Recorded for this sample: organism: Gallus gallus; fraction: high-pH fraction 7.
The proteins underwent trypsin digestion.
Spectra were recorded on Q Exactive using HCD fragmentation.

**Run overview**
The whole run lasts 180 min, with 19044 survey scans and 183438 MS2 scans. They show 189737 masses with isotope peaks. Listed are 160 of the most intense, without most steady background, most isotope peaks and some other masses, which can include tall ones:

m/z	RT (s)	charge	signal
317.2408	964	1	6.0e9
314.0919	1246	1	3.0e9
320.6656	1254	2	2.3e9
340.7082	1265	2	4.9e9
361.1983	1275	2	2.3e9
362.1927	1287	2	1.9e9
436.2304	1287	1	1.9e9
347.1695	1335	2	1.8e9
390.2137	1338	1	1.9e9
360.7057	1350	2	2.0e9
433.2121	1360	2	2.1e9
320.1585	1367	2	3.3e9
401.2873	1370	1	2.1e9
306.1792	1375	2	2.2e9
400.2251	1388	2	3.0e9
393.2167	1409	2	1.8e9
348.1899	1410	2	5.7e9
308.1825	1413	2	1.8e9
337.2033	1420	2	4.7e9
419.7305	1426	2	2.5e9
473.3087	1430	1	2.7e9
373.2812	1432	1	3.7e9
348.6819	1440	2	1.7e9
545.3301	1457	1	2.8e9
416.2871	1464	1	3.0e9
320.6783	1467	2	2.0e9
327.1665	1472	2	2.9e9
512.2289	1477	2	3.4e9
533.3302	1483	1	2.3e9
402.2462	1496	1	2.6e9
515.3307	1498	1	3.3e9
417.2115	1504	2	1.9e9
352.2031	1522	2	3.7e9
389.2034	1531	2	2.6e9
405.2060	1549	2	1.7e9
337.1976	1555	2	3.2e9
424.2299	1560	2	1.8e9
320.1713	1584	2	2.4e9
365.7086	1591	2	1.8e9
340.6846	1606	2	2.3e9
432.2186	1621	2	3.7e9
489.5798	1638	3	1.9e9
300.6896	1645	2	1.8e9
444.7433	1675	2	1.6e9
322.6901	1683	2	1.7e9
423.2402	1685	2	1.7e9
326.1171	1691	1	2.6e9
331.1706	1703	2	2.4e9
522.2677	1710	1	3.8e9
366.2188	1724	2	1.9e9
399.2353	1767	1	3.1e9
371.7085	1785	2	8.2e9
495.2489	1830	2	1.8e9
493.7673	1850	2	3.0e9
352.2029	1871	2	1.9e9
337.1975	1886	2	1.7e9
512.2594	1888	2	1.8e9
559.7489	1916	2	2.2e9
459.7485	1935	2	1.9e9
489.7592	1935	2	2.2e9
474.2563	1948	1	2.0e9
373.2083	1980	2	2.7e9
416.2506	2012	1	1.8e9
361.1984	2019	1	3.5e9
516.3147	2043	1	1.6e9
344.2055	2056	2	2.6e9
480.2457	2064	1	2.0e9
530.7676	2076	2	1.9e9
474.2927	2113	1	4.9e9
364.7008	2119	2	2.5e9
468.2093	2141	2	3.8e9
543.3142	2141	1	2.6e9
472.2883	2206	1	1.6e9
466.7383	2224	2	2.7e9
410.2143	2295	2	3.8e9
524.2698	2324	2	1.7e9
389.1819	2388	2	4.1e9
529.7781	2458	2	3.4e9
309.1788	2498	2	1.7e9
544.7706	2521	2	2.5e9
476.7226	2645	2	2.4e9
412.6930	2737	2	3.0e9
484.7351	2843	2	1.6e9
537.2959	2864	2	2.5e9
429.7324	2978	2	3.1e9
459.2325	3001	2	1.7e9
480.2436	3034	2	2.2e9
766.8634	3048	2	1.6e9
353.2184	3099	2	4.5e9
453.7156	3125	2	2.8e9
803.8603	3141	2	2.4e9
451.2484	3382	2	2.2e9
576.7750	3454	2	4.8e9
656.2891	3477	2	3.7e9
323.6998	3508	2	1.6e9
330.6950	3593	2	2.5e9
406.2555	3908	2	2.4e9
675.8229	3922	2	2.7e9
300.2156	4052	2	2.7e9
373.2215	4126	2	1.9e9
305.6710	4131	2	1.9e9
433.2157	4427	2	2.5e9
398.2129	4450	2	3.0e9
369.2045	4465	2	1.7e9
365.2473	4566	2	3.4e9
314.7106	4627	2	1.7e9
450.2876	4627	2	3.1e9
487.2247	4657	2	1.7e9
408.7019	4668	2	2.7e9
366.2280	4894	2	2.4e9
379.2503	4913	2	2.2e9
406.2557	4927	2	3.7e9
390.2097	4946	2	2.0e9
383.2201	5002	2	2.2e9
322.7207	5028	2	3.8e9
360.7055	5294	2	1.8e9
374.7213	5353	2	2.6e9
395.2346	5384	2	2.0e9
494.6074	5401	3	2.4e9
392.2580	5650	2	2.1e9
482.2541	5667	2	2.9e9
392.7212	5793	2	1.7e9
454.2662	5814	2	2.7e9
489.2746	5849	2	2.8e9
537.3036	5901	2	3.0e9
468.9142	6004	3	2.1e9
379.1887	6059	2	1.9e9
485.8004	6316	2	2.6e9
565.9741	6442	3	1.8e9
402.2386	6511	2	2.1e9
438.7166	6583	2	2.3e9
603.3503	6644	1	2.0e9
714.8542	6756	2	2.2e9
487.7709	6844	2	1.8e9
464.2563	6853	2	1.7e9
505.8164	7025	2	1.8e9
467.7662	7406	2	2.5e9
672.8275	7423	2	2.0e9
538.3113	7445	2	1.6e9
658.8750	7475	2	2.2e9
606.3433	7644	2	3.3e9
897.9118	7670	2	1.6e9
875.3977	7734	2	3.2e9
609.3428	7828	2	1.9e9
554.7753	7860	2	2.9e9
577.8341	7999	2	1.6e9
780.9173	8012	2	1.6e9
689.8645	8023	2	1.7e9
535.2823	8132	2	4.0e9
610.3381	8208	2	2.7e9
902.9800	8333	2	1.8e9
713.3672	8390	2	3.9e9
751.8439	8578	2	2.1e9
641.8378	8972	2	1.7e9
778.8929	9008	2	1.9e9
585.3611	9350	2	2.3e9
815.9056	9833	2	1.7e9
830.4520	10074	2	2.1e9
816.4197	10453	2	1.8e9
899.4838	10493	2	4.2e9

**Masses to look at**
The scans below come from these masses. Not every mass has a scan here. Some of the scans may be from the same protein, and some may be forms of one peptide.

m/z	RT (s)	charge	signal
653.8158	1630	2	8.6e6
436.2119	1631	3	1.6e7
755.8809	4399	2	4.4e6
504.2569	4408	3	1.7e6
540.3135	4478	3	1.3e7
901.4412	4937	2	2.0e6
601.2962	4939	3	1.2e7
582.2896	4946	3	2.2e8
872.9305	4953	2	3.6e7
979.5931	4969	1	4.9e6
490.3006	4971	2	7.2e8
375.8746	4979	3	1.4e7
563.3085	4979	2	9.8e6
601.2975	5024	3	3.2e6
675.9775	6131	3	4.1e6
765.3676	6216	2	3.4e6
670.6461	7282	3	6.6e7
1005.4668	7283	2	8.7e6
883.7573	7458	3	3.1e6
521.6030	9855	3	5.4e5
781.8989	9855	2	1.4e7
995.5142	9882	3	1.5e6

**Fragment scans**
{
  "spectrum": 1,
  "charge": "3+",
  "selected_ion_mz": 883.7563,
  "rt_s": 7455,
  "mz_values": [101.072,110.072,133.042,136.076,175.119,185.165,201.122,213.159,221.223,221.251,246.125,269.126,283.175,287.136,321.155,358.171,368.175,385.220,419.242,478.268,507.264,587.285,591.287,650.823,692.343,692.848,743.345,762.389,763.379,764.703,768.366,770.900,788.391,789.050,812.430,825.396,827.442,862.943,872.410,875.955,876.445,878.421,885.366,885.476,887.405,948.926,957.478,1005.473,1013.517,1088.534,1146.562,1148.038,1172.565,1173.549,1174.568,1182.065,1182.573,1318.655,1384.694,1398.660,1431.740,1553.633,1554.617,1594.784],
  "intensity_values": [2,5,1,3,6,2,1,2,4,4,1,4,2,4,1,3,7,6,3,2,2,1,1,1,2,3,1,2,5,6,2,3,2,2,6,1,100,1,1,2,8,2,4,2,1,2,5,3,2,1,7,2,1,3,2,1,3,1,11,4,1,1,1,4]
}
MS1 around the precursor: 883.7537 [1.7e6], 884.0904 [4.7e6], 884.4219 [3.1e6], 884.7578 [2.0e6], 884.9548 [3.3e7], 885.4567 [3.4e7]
Putative peptide: GTQAPK[+57.0215]LAETYC[+57.0215]VC[+57.0215]HLATGDMLR, leaning
Fragment assignments:
immonium Q 101.072
immonium H 110.072
immonium C(cam) 133.042
immonium Y 136.076
y1 175.119
b3-H2O 269.126
b3 287.136
b4 358.171
y3 419.242
y9++ 507.264
y10++ 587.285
y5 591.287
y6 692.343
y7 763.379
y8 876.445
b15++ 887.405
y16++ 948.926
y17++ 1005.473
y9 1013.517
y19++ 1146.562
y10 1173.549
y20++ 1182.065
y20++ 13C 1182.573

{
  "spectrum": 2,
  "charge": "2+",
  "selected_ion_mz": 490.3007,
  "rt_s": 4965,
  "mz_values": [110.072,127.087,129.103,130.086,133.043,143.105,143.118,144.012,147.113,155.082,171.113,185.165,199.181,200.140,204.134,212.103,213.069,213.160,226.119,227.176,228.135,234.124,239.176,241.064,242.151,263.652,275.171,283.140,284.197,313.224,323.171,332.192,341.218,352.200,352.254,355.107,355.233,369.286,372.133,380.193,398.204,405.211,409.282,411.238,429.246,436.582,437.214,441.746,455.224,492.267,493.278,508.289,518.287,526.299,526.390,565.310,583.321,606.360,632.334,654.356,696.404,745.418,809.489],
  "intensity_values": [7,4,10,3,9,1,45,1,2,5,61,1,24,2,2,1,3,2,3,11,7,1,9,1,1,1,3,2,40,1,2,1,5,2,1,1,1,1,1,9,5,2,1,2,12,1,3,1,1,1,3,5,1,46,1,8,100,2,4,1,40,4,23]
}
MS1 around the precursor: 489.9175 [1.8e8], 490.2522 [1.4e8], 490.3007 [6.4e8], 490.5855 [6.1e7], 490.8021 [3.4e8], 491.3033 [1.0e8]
Putative peptide: AVLLGPPGAGK, confident
Fragment assignments:
internal-GP-CO 127.087
y1-H2O 129.103
y1-NH3 130.086
a2 143.118
y1 147.113
internal-GP 155.082
b2 171.113
internal-VL-CO 185.165
internal-LL-CO 199.181
y2 204.134
internal-VL 213.160
internal-PGA 226.119
internal-LL 227.176
y6++ 263.652
y3 275.171
internal-PGAG 283.140
b3 284.197
internal-PPGA 323.171
y4 332.192
internal-PPGAG 380.193
y5 429.246
y6 526.299
y7 583.321
y8 696.404
y9 809.489
Probably mixed in: C[+57.0215]PNLTHLNLSGNK, charge 3, m/z 489.92; its peaks: b3 372.133, y4 405.211, y6 632.334, y7 745.418

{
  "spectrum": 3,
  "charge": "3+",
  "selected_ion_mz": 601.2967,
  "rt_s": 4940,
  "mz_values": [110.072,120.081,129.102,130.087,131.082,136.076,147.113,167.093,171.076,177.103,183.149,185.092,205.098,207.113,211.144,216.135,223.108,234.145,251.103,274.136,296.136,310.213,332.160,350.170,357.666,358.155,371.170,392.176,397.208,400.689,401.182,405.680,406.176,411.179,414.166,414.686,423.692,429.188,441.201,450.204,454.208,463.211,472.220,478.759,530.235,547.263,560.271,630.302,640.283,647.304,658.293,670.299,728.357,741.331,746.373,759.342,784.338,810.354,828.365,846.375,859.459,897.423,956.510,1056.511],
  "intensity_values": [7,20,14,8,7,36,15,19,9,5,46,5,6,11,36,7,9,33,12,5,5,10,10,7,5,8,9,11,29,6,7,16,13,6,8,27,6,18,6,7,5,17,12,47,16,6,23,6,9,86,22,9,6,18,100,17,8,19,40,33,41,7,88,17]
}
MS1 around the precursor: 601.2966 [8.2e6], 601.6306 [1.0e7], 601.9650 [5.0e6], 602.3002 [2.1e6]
Putative peptide: AYH[+57.0215]TQTSPLVSYYSK, leaning or [+57.0215]-AYHTQTSPLVSYYSK, doubtful
Fragment assignments for the first candidate:
immonium H 110.072
y1-H2O 129.102
y1-NH3 130.087
immonium Y 136.076
y1 147.113
internal-PL-CO 183.149
internal-SP 185.092
a2 207.113
internal-PL 211.144
y2-H2O 216.135
internal-SY-CO 223.108
y2 234.145
internal-SY 251.103
internal-H[+57.0215]T 296.136
internal-PLV 310.213
internal-VSY-H2O 332.160
internal-VSY 350.170
b6-H2O++ 371.170
y3 397.208
b3-H2O 411.179
internal-SYY 414.166
b7-H2O++ 414.686
b7++ 423.692
b3 429.188
b8-H2O++ 463.211
b8++ 472.220
y8++ 478.759
b4 530.235
y4 560.271
a5 630.302
b5-H2O 640.283
y5 647.304
b5 658.293
y6-H2O 728.357
b6-H2O 741.331
y6 746.373
b6 759.342
b7-H2O 828.365
b7 846.375
y7 859.459
y8 956.510
b9 1056.511

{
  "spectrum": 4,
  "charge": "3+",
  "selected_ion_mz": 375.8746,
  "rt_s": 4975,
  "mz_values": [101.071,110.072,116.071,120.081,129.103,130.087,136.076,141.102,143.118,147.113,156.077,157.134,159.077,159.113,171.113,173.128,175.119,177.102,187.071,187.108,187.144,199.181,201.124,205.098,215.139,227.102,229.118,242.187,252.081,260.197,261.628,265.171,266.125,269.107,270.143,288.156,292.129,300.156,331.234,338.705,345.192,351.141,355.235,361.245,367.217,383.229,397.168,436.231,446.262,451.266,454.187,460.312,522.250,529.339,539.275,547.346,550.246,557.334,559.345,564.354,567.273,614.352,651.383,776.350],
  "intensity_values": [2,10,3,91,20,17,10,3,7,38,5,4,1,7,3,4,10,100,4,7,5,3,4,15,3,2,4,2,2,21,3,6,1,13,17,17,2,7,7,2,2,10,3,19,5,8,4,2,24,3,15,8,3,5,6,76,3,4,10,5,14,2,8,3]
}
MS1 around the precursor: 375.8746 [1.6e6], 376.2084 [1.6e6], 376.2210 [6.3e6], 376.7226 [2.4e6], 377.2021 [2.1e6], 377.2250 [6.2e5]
Putative peptide: MHQGLIDAIK, confident
Fragment assignments:
immonium Q 101.071
immonium H 110.072
y1-H2O 129.103
y1-NH3 130.087
y1 147.113
y2-H2O 242.187
y2 260.197
b2 269.107
internal-IDA 300.156
y3 331.234
b3 397.168
internal-HQGL 436.231
y4 446.262
b4 454.187
a5 539.275
b5-NH3 550.246
y5 559.345
b5 567.273

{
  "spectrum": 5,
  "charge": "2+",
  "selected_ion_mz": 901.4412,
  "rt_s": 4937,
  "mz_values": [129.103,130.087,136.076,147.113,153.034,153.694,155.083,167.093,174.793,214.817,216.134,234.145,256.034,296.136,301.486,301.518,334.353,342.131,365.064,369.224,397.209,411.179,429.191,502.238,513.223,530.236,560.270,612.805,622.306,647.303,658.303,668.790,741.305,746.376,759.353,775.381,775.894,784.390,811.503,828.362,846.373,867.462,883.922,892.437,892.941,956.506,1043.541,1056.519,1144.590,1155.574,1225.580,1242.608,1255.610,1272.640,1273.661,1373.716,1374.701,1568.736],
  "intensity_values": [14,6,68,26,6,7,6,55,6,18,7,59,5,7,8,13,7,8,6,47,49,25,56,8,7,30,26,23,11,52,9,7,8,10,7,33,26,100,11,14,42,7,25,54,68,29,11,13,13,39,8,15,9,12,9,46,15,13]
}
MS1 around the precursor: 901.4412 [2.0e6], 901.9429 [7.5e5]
Putative peptide: AYH[+57.0215]TQTSPLVSYYSK, leaning
Fragment assignments:
y1-H2O 129.103
y1-NH3 130.087
immonium Y 136.076
y1 147.113
y2-H2O 216.134
y2 234.145
internal-H[+57.0215]T 296.136
y3 397.209
b3-H2O 411.179
b3 429.191
a4 502.238
b4 530.236
y4 560.270
b11-H2O++ 612.805
y5 647.303
b5 658.303
y6 746.376
b6 759.353
y13-H2O++ 775.381
y13++ 784.390
b7-H2O 828.362
b7 846.373
precursor-H2O++ 892.437
precursor-NH3++ 892.941
y8 956.506
y9 1043.541
b9 1056.519
y10 1144.590
b10 1155.574
b11-NH3 1225.580
b11 1242.608
y11-NH3 1255.610
y11 1272.640
y12 1373.716
b13 1568.736

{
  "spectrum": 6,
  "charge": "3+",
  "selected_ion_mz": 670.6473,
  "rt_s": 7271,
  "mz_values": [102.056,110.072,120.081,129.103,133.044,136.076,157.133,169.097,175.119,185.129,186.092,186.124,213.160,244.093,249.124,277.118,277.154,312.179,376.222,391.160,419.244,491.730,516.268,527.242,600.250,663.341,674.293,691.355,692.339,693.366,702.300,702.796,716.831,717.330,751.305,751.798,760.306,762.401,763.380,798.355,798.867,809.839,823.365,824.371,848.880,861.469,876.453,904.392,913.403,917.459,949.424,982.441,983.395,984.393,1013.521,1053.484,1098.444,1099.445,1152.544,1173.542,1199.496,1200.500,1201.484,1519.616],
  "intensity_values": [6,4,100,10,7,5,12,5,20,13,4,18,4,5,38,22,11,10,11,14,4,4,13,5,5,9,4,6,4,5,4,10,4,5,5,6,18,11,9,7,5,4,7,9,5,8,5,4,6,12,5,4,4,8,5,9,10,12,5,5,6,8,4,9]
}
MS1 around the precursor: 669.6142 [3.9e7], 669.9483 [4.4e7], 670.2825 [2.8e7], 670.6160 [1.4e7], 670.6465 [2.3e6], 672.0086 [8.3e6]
Putative peptide: LAETYC[+57.0215]VC[+57.0215]HLATGDMLR, confident
Fragment assignments:
immonium E 102.056
immonium H 110.072
immonium C(cam) 133.044
immonium Y 136.076
a2 157.133
y1 175.119
b2 185.129
y3 419.244
y4-H2O 516.268
y6 692.339
y12++ 716.831
y12++ 13C 717.330
y7 763.380
y13++ 798.355
y14++ 848.880
y8 876.453
y15-H2O++ 904.392
y15++ 913.403
y9 1013.521
y10 1173.542

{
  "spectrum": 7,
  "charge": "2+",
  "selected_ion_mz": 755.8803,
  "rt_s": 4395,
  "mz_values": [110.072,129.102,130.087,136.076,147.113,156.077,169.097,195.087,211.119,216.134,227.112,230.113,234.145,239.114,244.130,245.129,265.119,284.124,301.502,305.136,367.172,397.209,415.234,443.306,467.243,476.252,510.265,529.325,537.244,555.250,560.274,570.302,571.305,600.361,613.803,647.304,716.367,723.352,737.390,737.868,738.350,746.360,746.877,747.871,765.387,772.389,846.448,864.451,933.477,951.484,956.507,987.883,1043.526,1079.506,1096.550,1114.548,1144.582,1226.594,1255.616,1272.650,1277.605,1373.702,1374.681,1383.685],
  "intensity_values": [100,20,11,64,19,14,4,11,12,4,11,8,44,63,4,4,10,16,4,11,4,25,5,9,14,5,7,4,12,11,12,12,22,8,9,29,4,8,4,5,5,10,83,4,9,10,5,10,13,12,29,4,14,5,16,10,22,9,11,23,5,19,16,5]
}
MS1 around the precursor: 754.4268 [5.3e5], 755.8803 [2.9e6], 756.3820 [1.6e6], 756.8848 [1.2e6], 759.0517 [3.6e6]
Putative peptide: HTQTSPLVSYYSK, confident
Fragment assignments:
immonium H 110.072
y1-H2O 129.102
y1-NH3 130.087
immonium Y 136.076
y1 147.113
a2 211.119
y2-H2O 216.134
internal-TQ 230.113
y2 234.145
b2 239.114
b3 367.172
y3 397.209
b9-H2O++ 467.243
b9++ 476.252
b5-H2O 537.244
b5 555.250
y4 560.274
y5 647.304
a7 737.390
y6 746.360
precursor-H2O++ 746.877
b7 765.387
b8-H2O 846.448
b8 864.451
b9-H2O 933.477
b9 951.484
y8 956.507
y9 1043.526
b10-H2O 1096.550
b10 1114.548
y10 1144.582
y11-NH3 1255.616
y11 1272.650
b11 1277.605
y12 1373.702

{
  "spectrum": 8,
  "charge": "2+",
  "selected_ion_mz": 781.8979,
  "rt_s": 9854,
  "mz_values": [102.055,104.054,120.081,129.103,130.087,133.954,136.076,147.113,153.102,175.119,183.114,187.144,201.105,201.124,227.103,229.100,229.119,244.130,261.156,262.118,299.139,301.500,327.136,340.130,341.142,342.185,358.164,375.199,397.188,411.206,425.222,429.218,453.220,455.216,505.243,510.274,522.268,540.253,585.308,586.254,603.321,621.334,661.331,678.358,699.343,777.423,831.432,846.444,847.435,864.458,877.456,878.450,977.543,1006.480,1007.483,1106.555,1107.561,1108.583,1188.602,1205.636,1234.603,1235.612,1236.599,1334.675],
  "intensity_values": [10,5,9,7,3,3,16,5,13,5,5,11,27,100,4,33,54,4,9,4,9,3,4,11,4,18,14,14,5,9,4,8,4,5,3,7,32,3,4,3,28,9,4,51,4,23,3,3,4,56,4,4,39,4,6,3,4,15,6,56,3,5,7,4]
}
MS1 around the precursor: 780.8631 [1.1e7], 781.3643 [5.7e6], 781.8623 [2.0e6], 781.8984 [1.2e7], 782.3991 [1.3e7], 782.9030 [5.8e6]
Putative peptide: DLEPMLSVGVFNNK, confident
Fragment assignments:
immonium E 102.055
immonium M 104.054
immonium F 120.081
y1-H2O 129.103
y1-NH3 130.087
y1 147.113
internal-PM-CO 201.105
a2 201.124
internal-EP 227.103
internal-PM 229.100
b2 229.119
y2-NH3 244.130
y2 261.156
internal-FN 262.118
internal-PML 342.185
b3 358.164
y3 375.199
internal-PMLS 429.218
b4 455.216
y4-NH3 505.243
y4 522.268
internal-PMLSVG 585.308
b5 586.254
y11++ 603.321
y5 621.334
y6-NH3 661.331
y6 678.358
b6 699.343
y7 777.423
y8-H2O 846.444
y8-NH3 847.435
y8 864.458
y9 977.543
y10 1108.583
b11 1188.602
y11 1205.636
y12 1334.675

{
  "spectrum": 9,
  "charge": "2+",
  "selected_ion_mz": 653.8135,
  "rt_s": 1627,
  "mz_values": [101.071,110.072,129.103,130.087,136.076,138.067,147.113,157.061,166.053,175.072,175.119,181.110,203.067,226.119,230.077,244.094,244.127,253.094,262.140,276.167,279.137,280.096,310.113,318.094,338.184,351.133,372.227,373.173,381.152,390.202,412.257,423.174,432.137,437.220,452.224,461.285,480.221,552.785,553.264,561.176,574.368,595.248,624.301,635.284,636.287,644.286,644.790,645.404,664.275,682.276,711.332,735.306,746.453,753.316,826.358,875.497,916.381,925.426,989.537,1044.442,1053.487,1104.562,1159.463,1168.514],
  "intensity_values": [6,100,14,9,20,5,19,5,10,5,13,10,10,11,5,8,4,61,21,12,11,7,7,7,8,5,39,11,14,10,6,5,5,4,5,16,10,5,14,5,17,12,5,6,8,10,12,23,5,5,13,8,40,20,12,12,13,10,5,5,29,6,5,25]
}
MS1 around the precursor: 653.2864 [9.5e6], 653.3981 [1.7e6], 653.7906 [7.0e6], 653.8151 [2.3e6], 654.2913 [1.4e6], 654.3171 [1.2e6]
Putative peptide: SDDNETALK[+57.0215]TR, fairly confident
Fragment assignments:
a2 175.072
y1 175.119
b2 203.067
y2 276.167
b3 318.094
b4 432.137
y3 461.285
y9++ 552.785
b5 561.176
y4 574.368
y5 645.404
y6 746.453
y7 875.497
y8 989.537
y9 1104.562

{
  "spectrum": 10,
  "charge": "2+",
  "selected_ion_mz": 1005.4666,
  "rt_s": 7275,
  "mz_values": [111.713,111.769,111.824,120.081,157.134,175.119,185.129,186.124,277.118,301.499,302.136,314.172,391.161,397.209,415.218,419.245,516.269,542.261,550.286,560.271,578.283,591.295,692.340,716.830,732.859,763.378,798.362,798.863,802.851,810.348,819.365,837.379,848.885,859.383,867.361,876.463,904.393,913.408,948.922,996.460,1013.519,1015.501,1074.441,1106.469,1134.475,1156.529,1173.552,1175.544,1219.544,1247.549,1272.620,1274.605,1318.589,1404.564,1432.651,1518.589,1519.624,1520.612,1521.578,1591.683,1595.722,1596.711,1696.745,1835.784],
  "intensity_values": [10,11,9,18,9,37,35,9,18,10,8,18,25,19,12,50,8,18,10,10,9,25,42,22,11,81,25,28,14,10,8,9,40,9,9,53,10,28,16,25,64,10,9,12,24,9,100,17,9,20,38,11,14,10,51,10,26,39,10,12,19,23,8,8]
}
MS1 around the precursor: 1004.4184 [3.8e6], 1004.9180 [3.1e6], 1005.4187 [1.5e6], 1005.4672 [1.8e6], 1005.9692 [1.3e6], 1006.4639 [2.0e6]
Same neutral mass as scan 6, in a different charge state and at about the same time. The peaks in common include scan 6's y7, y8, y9, y10, y12++, y13++, y14++ and y15++.
Putative peptide: LAETYC[+57.0215]VC[+57.0215]HLATGDMLR, confident
Fragment assignments:
a2 157.134
y1 175.119
b2 185.129
internal-AET 302.136
b3 314.172
b4-H2O 397.209
b4 415.218
y3 419.245
a5 550.286
b5-H2O 560.271
b5 578.283
y5 591.295
y6 692.340
y12++ 716.830
y7 763.378
y13++ 798.362
y13++ 13C 798.863
b7-H2O 819.365
b7 837.379
y14++ 848.885
y8 876.463
y15-H2O++ 904.393
y15++ 913.408
y16++ 948.922
precursor-H2O++ 996.460
y9 1013.519
b9 1134.475
y10-NH3 1156.529
y10 1173.552
b10 1247.549
y11 1272.620
b11 1318.589
y12 1432.651
b14 1591.683
y13 1595.722
y14 1696.745

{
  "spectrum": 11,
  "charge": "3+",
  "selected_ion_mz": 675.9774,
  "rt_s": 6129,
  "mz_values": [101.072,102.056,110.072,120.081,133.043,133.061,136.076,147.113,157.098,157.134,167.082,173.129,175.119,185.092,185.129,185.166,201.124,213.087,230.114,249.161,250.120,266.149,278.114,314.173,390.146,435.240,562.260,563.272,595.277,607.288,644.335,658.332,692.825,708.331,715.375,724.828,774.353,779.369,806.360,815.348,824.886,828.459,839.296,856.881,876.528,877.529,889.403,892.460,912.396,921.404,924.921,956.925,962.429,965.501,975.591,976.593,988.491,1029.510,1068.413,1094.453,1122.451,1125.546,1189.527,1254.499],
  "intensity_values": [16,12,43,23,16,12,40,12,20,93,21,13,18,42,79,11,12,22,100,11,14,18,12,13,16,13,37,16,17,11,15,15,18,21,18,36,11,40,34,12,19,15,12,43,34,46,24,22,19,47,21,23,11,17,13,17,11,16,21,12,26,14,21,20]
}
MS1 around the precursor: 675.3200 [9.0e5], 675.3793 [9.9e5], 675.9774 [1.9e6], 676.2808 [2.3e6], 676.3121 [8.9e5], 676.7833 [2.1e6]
Compared with scan 6, the neutral mass is about 15.99 Da heavier. The peaks in common include that scan's b2 and y1. Shifted by that mass: scan 6's y3 to 435.240, y6 to 708.331, y7 to 779.369, y8 to 892.460, y9 to 1029.510.
Putative peptide: LAETYC[+57.0215]VC[+57.0215]HLATGDM[+15.9949]LR, confident
Fragment assignments:
immonium E 102.056
immonium H 110.072
immonium C(cam) 133.043
immonium Y 136.076
a2 157.134
y1 175.119
b2 185.129
internal-ATG 230.114
b3 314.173
y3 435.240
y10++ 595.277
y5 607.288
y6-CH4SO 644.335
y12-CH4SO++ 692.825
y6 708.331
y7-CH4SO 715.375
y12++ 724.828
y7 779.369
y13++ 806.360
y14-CH4SO++ 824.886
y8-CH4SO 828.459
y14++ 856.881
y15-CH4SO++ 889.403
y8 892.460
y15-H2O++ 912.396
y15++ 921.404
y16-CH4SO++ 924.921
y16++ 956.925
y9 1029.510
y10-CH4SO 1125.546

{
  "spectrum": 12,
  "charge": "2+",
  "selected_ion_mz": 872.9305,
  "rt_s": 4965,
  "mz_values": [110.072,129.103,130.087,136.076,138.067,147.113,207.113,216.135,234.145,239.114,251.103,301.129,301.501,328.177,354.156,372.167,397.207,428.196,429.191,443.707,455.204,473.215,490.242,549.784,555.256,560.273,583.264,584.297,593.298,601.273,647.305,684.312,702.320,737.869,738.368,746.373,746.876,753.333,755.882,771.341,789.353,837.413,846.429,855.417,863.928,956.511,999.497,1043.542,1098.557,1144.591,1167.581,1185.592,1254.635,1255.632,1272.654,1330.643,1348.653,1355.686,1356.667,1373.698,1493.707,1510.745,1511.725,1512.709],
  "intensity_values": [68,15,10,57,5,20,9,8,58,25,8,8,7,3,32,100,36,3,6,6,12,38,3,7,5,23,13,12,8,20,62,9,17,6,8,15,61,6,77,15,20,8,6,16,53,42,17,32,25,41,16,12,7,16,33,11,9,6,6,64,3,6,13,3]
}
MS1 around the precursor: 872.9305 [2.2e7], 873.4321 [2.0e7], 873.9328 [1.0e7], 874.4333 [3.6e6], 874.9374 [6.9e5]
Relative to scan 7, the neutral mass is about 234.10 Da heavier. Shared peaks include that scan's y4, y5, y6, y8, y9, y10, y11 and y12. Shifted by that mass: scan 7's b2 to 473.215 (b4 here), b3 to 601.273 (b5 here), b5 to 789.353 (b7 here), b7 to 999.497 (b9 here), b8 to 1098.557 (b10 here).
Putative peptide: AYHTQTSPLVSYYSK, confident
Fragment assignments:
immonium H 110.072
y1-H2O 129.103
y1-NH3 130.087
immonium Y 136.076
y1 147.113
a2 207.113
y2-H2O 216.135
y2 234.145
internal-HT 239.114
internal-SY 251.103
internal-YH 301.129
b3-H2O 354.156
b3 372.167
y3 397.207
b8++ 443.707
b4-H2O 455.204
b4 473.215
b10++ 549.784
y4 560.273
b5-H2O 583.264
b11-H2O++ 584.297
b11++ 593.298
b5 601.273
y5 647.305
b6-H2O 684.312
b6 702.320
y6 746.373
y13-H2O++ 746.876
y13++ 755.882
b7-H2O 771.341
b7 789.353
y14++ 837.413
precursor-H2O++ 863.928
y8 956.511
b9 999.497
y9 1043.542
b10 1098.557
y10 1144.591
b11-H2O 1167.581
b11 1185.592
y11-H2O 1254.635
y11-NH3 1255.632
y11 1272.654
b12-H2O 1330.643
b12 1348.653
y12-H2O 1355.686
y12-NH3 1356.667
y12 1373.698
b13-H2O 1493.707
y13 1510.745
b13 1511.725

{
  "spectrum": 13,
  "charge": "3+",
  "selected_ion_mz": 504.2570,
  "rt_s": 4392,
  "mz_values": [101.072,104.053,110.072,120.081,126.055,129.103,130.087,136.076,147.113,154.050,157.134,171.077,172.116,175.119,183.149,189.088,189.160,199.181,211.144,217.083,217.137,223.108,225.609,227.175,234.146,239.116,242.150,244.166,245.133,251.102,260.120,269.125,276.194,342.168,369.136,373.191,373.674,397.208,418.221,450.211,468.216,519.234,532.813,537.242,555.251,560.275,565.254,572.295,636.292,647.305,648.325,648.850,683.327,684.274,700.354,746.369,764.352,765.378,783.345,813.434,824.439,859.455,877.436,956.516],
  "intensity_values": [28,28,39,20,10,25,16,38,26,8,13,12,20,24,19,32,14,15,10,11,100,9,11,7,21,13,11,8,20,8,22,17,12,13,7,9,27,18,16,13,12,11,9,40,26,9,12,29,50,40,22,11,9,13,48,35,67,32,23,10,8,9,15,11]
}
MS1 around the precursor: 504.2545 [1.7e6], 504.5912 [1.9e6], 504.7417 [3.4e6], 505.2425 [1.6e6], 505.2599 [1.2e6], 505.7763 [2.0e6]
Same neutral mass as scan 7, at another charge and at about the same time. Recurring here: scan 7's b7, y1, y2, y3, y4, y5, y6 and y8.
Putative peptide: HTQTSPLVSYYSK, confident
Fragment assignments:
immonium Q 101.072
immonium H 110.072
y1-H2O 129.103
y1-NH3 130.087
immonium Y 136.076
y1 147.113
b4-H2O++ 225.609
y2 234.146
b2 239.116
b5-H2O++ 269.125
y3 397.208
b4-H2O 450.211
b4 468.216
b5-H2O 537.242
b5 555.251
y4 560.275
y5 647.305
y6 746.369
b7 765.378
y7 859.455
y8 956.516

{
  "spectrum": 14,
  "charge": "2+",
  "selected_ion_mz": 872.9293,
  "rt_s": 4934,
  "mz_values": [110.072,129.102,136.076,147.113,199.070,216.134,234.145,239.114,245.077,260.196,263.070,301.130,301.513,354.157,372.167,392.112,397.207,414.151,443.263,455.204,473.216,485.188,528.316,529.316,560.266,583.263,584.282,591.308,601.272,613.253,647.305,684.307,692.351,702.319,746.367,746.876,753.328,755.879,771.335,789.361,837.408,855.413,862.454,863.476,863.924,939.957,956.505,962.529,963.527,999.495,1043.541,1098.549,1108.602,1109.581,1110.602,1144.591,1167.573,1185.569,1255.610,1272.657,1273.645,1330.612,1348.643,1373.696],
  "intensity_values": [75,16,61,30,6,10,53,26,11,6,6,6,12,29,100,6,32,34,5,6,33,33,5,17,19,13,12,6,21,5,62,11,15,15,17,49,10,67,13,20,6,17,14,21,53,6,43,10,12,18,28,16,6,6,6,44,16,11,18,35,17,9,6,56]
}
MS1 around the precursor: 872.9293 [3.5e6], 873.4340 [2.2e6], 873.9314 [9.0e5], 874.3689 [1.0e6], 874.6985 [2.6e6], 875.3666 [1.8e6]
Same precursor as scan 12. Recurring here: scan 12's y6, y8, y9, y10, y11, y12, y13++ and y14++.
Putative peptide: AYHTQTSPLVSYYSK, confident
Fragment assignments:
immonium H 110.072
y1-H2O 129.102
immonium Y 136.076
y1 147.113
y2-H2O 216.134
y2 234.145
internal-HT 239.114
internal-YH 301.130
b3-H2O 354.157
b3 372.167
y3 397.207
b4-H2O 455.204
b4 473.216
y4 560.266
b5-H2O 583.263
b11-H2O++ 584.282
b5 601.272
y5 647.305
b6-H2O 684.307
b6 702.319
y6 746.367
y13-H2O++ 746.876
y13++ 755.879
b7-H2O 771.335
b7 789.361
y14++ 837.408
precursor-H2O++ 863.924
y8 956.505
b9 999.495
y9 1043.541
b10 1098.549
y10 1144.591
b11-H2O 1167.573
b11 1185.569
y11-NH3 1255.610
y11 1272.657
b12 1348.643
y12 1373.696

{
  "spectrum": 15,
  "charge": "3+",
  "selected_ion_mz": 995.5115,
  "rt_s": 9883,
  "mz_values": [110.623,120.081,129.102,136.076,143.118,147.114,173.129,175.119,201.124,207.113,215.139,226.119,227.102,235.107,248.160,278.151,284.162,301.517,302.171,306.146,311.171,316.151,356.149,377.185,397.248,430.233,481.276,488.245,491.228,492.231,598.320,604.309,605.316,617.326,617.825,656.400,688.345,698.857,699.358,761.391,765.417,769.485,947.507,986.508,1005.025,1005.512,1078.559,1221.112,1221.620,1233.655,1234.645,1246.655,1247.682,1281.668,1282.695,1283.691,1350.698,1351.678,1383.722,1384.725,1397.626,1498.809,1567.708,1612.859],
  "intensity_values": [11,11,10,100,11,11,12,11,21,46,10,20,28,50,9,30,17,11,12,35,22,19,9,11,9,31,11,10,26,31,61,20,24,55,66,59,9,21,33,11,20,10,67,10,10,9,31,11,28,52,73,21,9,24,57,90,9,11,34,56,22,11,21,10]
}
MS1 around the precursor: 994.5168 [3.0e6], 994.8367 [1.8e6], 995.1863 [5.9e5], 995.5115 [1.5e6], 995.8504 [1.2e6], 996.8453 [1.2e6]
Putative peptide: unidentified

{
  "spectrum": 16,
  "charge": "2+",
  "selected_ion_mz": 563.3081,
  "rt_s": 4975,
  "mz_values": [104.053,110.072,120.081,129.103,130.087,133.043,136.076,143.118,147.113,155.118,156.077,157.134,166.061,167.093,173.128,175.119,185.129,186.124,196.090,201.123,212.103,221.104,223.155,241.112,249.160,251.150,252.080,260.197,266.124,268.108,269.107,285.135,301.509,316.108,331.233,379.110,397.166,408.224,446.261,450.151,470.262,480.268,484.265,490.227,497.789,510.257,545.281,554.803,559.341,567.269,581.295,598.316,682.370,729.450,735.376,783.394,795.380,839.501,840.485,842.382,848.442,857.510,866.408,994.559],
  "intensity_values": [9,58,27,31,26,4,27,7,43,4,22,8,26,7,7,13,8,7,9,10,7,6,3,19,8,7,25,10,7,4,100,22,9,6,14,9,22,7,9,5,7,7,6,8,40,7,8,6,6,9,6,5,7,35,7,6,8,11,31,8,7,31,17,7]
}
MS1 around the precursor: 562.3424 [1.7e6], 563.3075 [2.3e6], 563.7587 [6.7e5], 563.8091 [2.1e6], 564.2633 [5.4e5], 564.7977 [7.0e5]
The same neutral mass as scan 4, in a different charge state and at about the same time. Recurring here: that scan's b2, b3, b5, y1, y2, y3, y4 and y5.
Putative peptide: MHQGLIDAIK, confident
Fragment assignments:
immonium M 104.053
immonium H 110.072
y1-H2O 129.103
y1-NH3 130.087
y1 147.113
internal-AI-CO 157.134
internal-AI 185.129
a2 241.112
y2 260.197
internal-HQ 266.124
b2 269.107
y3 331.233
b3 397.166
y4 446.261
y9++ 497.789
y5 559.341
b5 567.269
y7 729.450
b7 795.380
y8-H2O 839.501
y8-NH3 840.485
y8 857.510
y9 994.559

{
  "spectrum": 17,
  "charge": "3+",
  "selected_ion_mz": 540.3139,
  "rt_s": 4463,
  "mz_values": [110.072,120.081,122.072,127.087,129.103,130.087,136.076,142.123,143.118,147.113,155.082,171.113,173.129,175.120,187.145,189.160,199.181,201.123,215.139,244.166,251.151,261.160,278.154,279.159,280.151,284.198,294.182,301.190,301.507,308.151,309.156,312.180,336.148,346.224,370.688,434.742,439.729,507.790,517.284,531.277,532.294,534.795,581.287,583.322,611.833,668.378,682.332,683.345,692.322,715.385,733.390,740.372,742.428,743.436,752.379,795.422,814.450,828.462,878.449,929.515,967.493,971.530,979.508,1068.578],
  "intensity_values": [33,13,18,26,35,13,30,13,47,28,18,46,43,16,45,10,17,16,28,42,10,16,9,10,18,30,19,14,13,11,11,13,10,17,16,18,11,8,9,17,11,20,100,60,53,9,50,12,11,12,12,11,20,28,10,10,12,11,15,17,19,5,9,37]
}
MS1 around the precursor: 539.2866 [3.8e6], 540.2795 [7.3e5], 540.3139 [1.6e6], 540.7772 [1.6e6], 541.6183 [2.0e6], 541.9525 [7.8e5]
Compared with scan 2, the neutral mass is about 639.33 Da heavier. The peaks in common include that scan's b2, b3 and y1. Moved by the same mass, divided by the ion's charge: scan 2's y4 to 971.530 (y10 here), y5 to 1068.578 (y11 here), y6++ to 583.322 (y12++ here).
Putative peptide: AVLLGPPGAGK[+57.0215]GTQAPK, leaning
Fragment assignments:
y1-H2O 129.103
y1-NH3 130.087
a2 143.118
y1 147.113
b2 171.113
y2 244.166
b3 284.198
internal-GPPG 309.156
y11++ 534.795
y12++ 583.322
y13++ 611.833
y14++ 668.378
y10 971.530
y11 1068.578

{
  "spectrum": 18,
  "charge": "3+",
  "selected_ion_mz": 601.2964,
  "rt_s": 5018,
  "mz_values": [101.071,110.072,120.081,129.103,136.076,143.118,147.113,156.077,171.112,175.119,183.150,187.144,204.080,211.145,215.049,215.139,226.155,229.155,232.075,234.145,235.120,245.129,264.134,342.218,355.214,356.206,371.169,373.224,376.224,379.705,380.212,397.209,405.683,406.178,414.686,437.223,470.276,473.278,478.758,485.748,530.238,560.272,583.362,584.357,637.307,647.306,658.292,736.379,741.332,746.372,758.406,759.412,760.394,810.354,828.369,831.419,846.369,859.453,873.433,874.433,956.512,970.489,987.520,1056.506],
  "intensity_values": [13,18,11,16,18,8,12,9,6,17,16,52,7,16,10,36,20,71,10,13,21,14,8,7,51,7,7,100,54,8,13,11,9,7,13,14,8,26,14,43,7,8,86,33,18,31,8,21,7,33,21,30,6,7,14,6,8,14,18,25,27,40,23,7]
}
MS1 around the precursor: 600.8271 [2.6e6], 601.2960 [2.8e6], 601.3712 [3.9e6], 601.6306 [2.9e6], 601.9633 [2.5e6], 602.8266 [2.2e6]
Relative to scan 12, this peptide measures about 57.02 Da heavier. Shared peaks include that scan's y1, y2, y3, y4, y5, y6 and y8. Moved by the same mass: scan 12's b4 to 530.238, b5 to 658.292, b7 to 846.369, b9 to 1056.506.
Putative peptide: AYH[+57.0215]TQTSPLVSYYSK, leaning or [+57.0215]-AYHTQTSPLVSYYSK, doubtful
Fragment assignments for the first candidate:
immonium Q 101.071
immonium H 110.072
y1-H2O 129.103
immonium Y 136.076
y1 147.113
y2 234.145
b6-H2O++ 371.169
y3 397.209
b7-H2O++ 414.686
y8++ 478.758
b4 530.238
y4 560.272
y5 647.306
b5 658.292
b6-H2O 741.332
y6 746.372
b7-H2O 828.369
b7 846.369
y7 859.453
y8 956.512
b9 1056.506

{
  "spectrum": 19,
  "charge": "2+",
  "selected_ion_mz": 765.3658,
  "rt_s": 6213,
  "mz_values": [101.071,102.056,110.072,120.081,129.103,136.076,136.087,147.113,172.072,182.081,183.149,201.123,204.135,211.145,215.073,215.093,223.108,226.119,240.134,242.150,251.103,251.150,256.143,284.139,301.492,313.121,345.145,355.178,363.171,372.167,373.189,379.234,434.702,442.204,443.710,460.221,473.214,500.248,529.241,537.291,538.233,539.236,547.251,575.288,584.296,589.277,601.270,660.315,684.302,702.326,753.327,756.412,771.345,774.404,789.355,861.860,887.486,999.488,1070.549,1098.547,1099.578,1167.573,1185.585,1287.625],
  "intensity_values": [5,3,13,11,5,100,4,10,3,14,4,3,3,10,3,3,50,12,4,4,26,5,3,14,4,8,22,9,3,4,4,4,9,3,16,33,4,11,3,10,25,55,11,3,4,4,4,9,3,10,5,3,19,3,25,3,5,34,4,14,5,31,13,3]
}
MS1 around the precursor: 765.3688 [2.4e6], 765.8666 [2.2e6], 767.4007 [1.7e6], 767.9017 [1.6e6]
Compared with scan 14, the neutral mass is about 215.13 Da lighter. Recurring here: scan 14's b3, b4, b5, b6, b7, b9, b10 and b11. Shifted by that mass: scan 14's y3 to 182.081 (y1 here), y4 to 345.145 (y2 here).
Putative peptide: AYHTQTSPLVSYY, confident
Fragment assignments:
immonium Q 101.071
immonium H 110.072
immonium Y 136.076
y1 182.081
internal-PL-CO 183.149
internal-PL 211.145
internal-SY-CO 223.108
internal-SY 251.103
y2 345.145
b3 372.167
b8-H2O++ 434.702
b8++ 443.710
b4 473.214
b9++ 500.248
b11-H2O++ 584.296
b5 601.270
b6-H2O 684.302
b6 702.326
b7-H2O 771.345
b7 789.355
b9 999.488
b10 1098.547
b11-H2O 1167.573
b11 1185.585

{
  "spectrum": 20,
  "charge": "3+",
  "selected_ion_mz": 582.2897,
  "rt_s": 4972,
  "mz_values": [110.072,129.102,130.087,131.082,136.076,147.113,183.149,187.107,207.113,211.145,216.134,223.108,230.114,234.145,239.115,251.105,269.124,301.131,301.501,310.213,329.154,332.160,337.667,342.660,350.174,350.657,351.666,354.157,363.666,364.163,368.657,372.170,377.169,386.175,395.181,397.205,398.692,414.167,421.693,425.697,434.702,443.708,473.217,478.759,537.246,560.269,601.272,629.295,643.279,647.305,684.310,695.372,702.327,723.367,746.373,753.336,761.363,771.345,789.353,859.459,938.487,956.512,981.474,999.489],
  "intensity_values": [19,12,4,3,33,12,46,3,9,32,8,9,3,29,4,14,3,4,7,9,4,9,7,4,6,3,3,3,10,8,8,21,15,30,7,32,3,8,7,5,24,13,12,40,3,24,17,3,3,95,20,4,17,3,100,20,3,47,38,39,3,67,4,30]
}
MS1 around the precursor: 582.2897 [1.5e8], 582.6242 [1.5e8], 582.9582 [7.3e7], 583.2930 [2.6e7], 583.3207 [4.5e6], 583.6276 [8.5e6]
The same neutral mass as scan 12, in a different charge state and at about the same time. Recurring here: that scan's b9, y1, y2, y3, y4, y5, y6 and y8.
Putative peptide: AYHTQTSPLVSYYSK, confident
Fragment assignments:
immonium H 110.072
y1-H2O 129.102
y1-NH3 130.087
immonium Y 136.076
y1 147.113
internal-PL-CO 183.149
internal-VS 187.107
a2 207.113
internal-PL 211.145
y2-H2O 216.134
internal-SY-CO 223.108
internal-TQ 230.114
y2 234.145
internal-HT 239.115
internal-SY 251.105
internal-YH 301.131
internal-PLV 310.213
internal-VSY-H2O 332.160
b6-H2O++ 342.660
internal-VSY 350.174
b6++ 351.666
b3-H2O 354.157
b3 372.170
b7-H2O++ 386.175
b7++ 395.181
y3 397.205
internal-SYY 414.167
b8-H2O++ 434.702
b8++ 443.708
b4 473.217
y8++ 478.759
y4 560.269
b5 601.272
y5-H2O 629.295
y5 647.305
b6-H2O 684.310
b6 702.327
y6 746.373
a7 761.363
b7-H2O 771.345
b7 789.353
y7 859.459
y8 956.512
b9-H2O 981.474
b9 999.489

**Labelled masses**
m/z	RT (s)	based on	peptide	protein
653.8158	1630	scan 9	SDDNETALK[+57.0215]TR	AK2
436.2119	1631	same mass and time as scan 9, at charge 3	SDDNETALK[+57.0215]TR	AK2
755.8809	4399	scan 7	HTQTSPLVSYYSK	AK2
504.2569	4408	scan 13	HTQTSPLVSYYSK	AK2
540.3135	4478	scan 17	AVLLGPPGAGK[+57.0215]GTQAPK (uncertain)	AK2, if the peptide is right
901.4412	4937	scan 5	AYH[+57.0215]TQTSPLVSYYSK (uncertain)	AK2, if the peptide is right
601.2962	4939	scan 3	AYH[+57.0215]TQTSPLVSYYSK (uncertain)	AK2, if the peptide is right
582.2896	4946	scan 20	AYHTQTSPLVSYYSK	AK2
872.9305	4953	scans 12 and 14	AYHTQTSPLVSYYSK	AK2
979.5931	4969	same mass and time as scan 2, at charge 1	AVLLGPPGAGK	AK2
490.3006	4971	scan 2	AVLLGPPGAGK	AK2
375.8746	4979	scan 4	MHQGLIDAIK	TOR1B
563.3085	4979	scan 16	MHQGLIDAIK	TOR1B
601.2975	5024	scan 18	AYH[+57.0215]TQTSPLVSYYSK (uncertain)	AK2, if the peptide is right
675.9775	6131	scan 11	LAETYC[+57.0215]VC[+57.0215]HLATGDM[+15.9949]LR	AK2
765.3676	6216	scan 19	AYHTQTSPLVSYY	AK2
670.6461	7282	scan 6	LAETYC[+57.0215]VC[+57.0215]HLATGDMLR	AK2
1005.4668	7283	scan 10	LAETYC[+57.0215]VC[+57.0215]HLATGDMLR	AK2
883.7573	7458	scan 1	GTQAPK[+57.0215]LAETYC[+57.0215]VC[+57.0215]HLATGDMLR (uncertain)	AK2, if the peptide is right
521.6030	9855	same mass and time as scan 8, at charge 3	DLEPMLSVGVFNNK	TOR1B
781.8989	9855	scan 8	DLEPMLSVGVFNNK	TOR1B
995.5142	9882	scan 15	unknown	-

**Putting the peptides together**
- Scans 2, 6, 7, 9, 10, 11, 12, 13, 14, 19 and 20: 6 peptides of Adenylate kinase 2, mitochondrial (AK2, A0A8V0Z310). These scans cover residues 25-35, 42-58, 183-193 and 196-210 of its 246 residues. Scans 1, 3, 5, 17 and 18 may belong here too.
- Scans 4, 8 and 16: 2 peptides of Torsin family 1 member B (TOR1B, A0A1L1RTK2). These scans cover residues 248-257 and 308-321 of its 410 residues.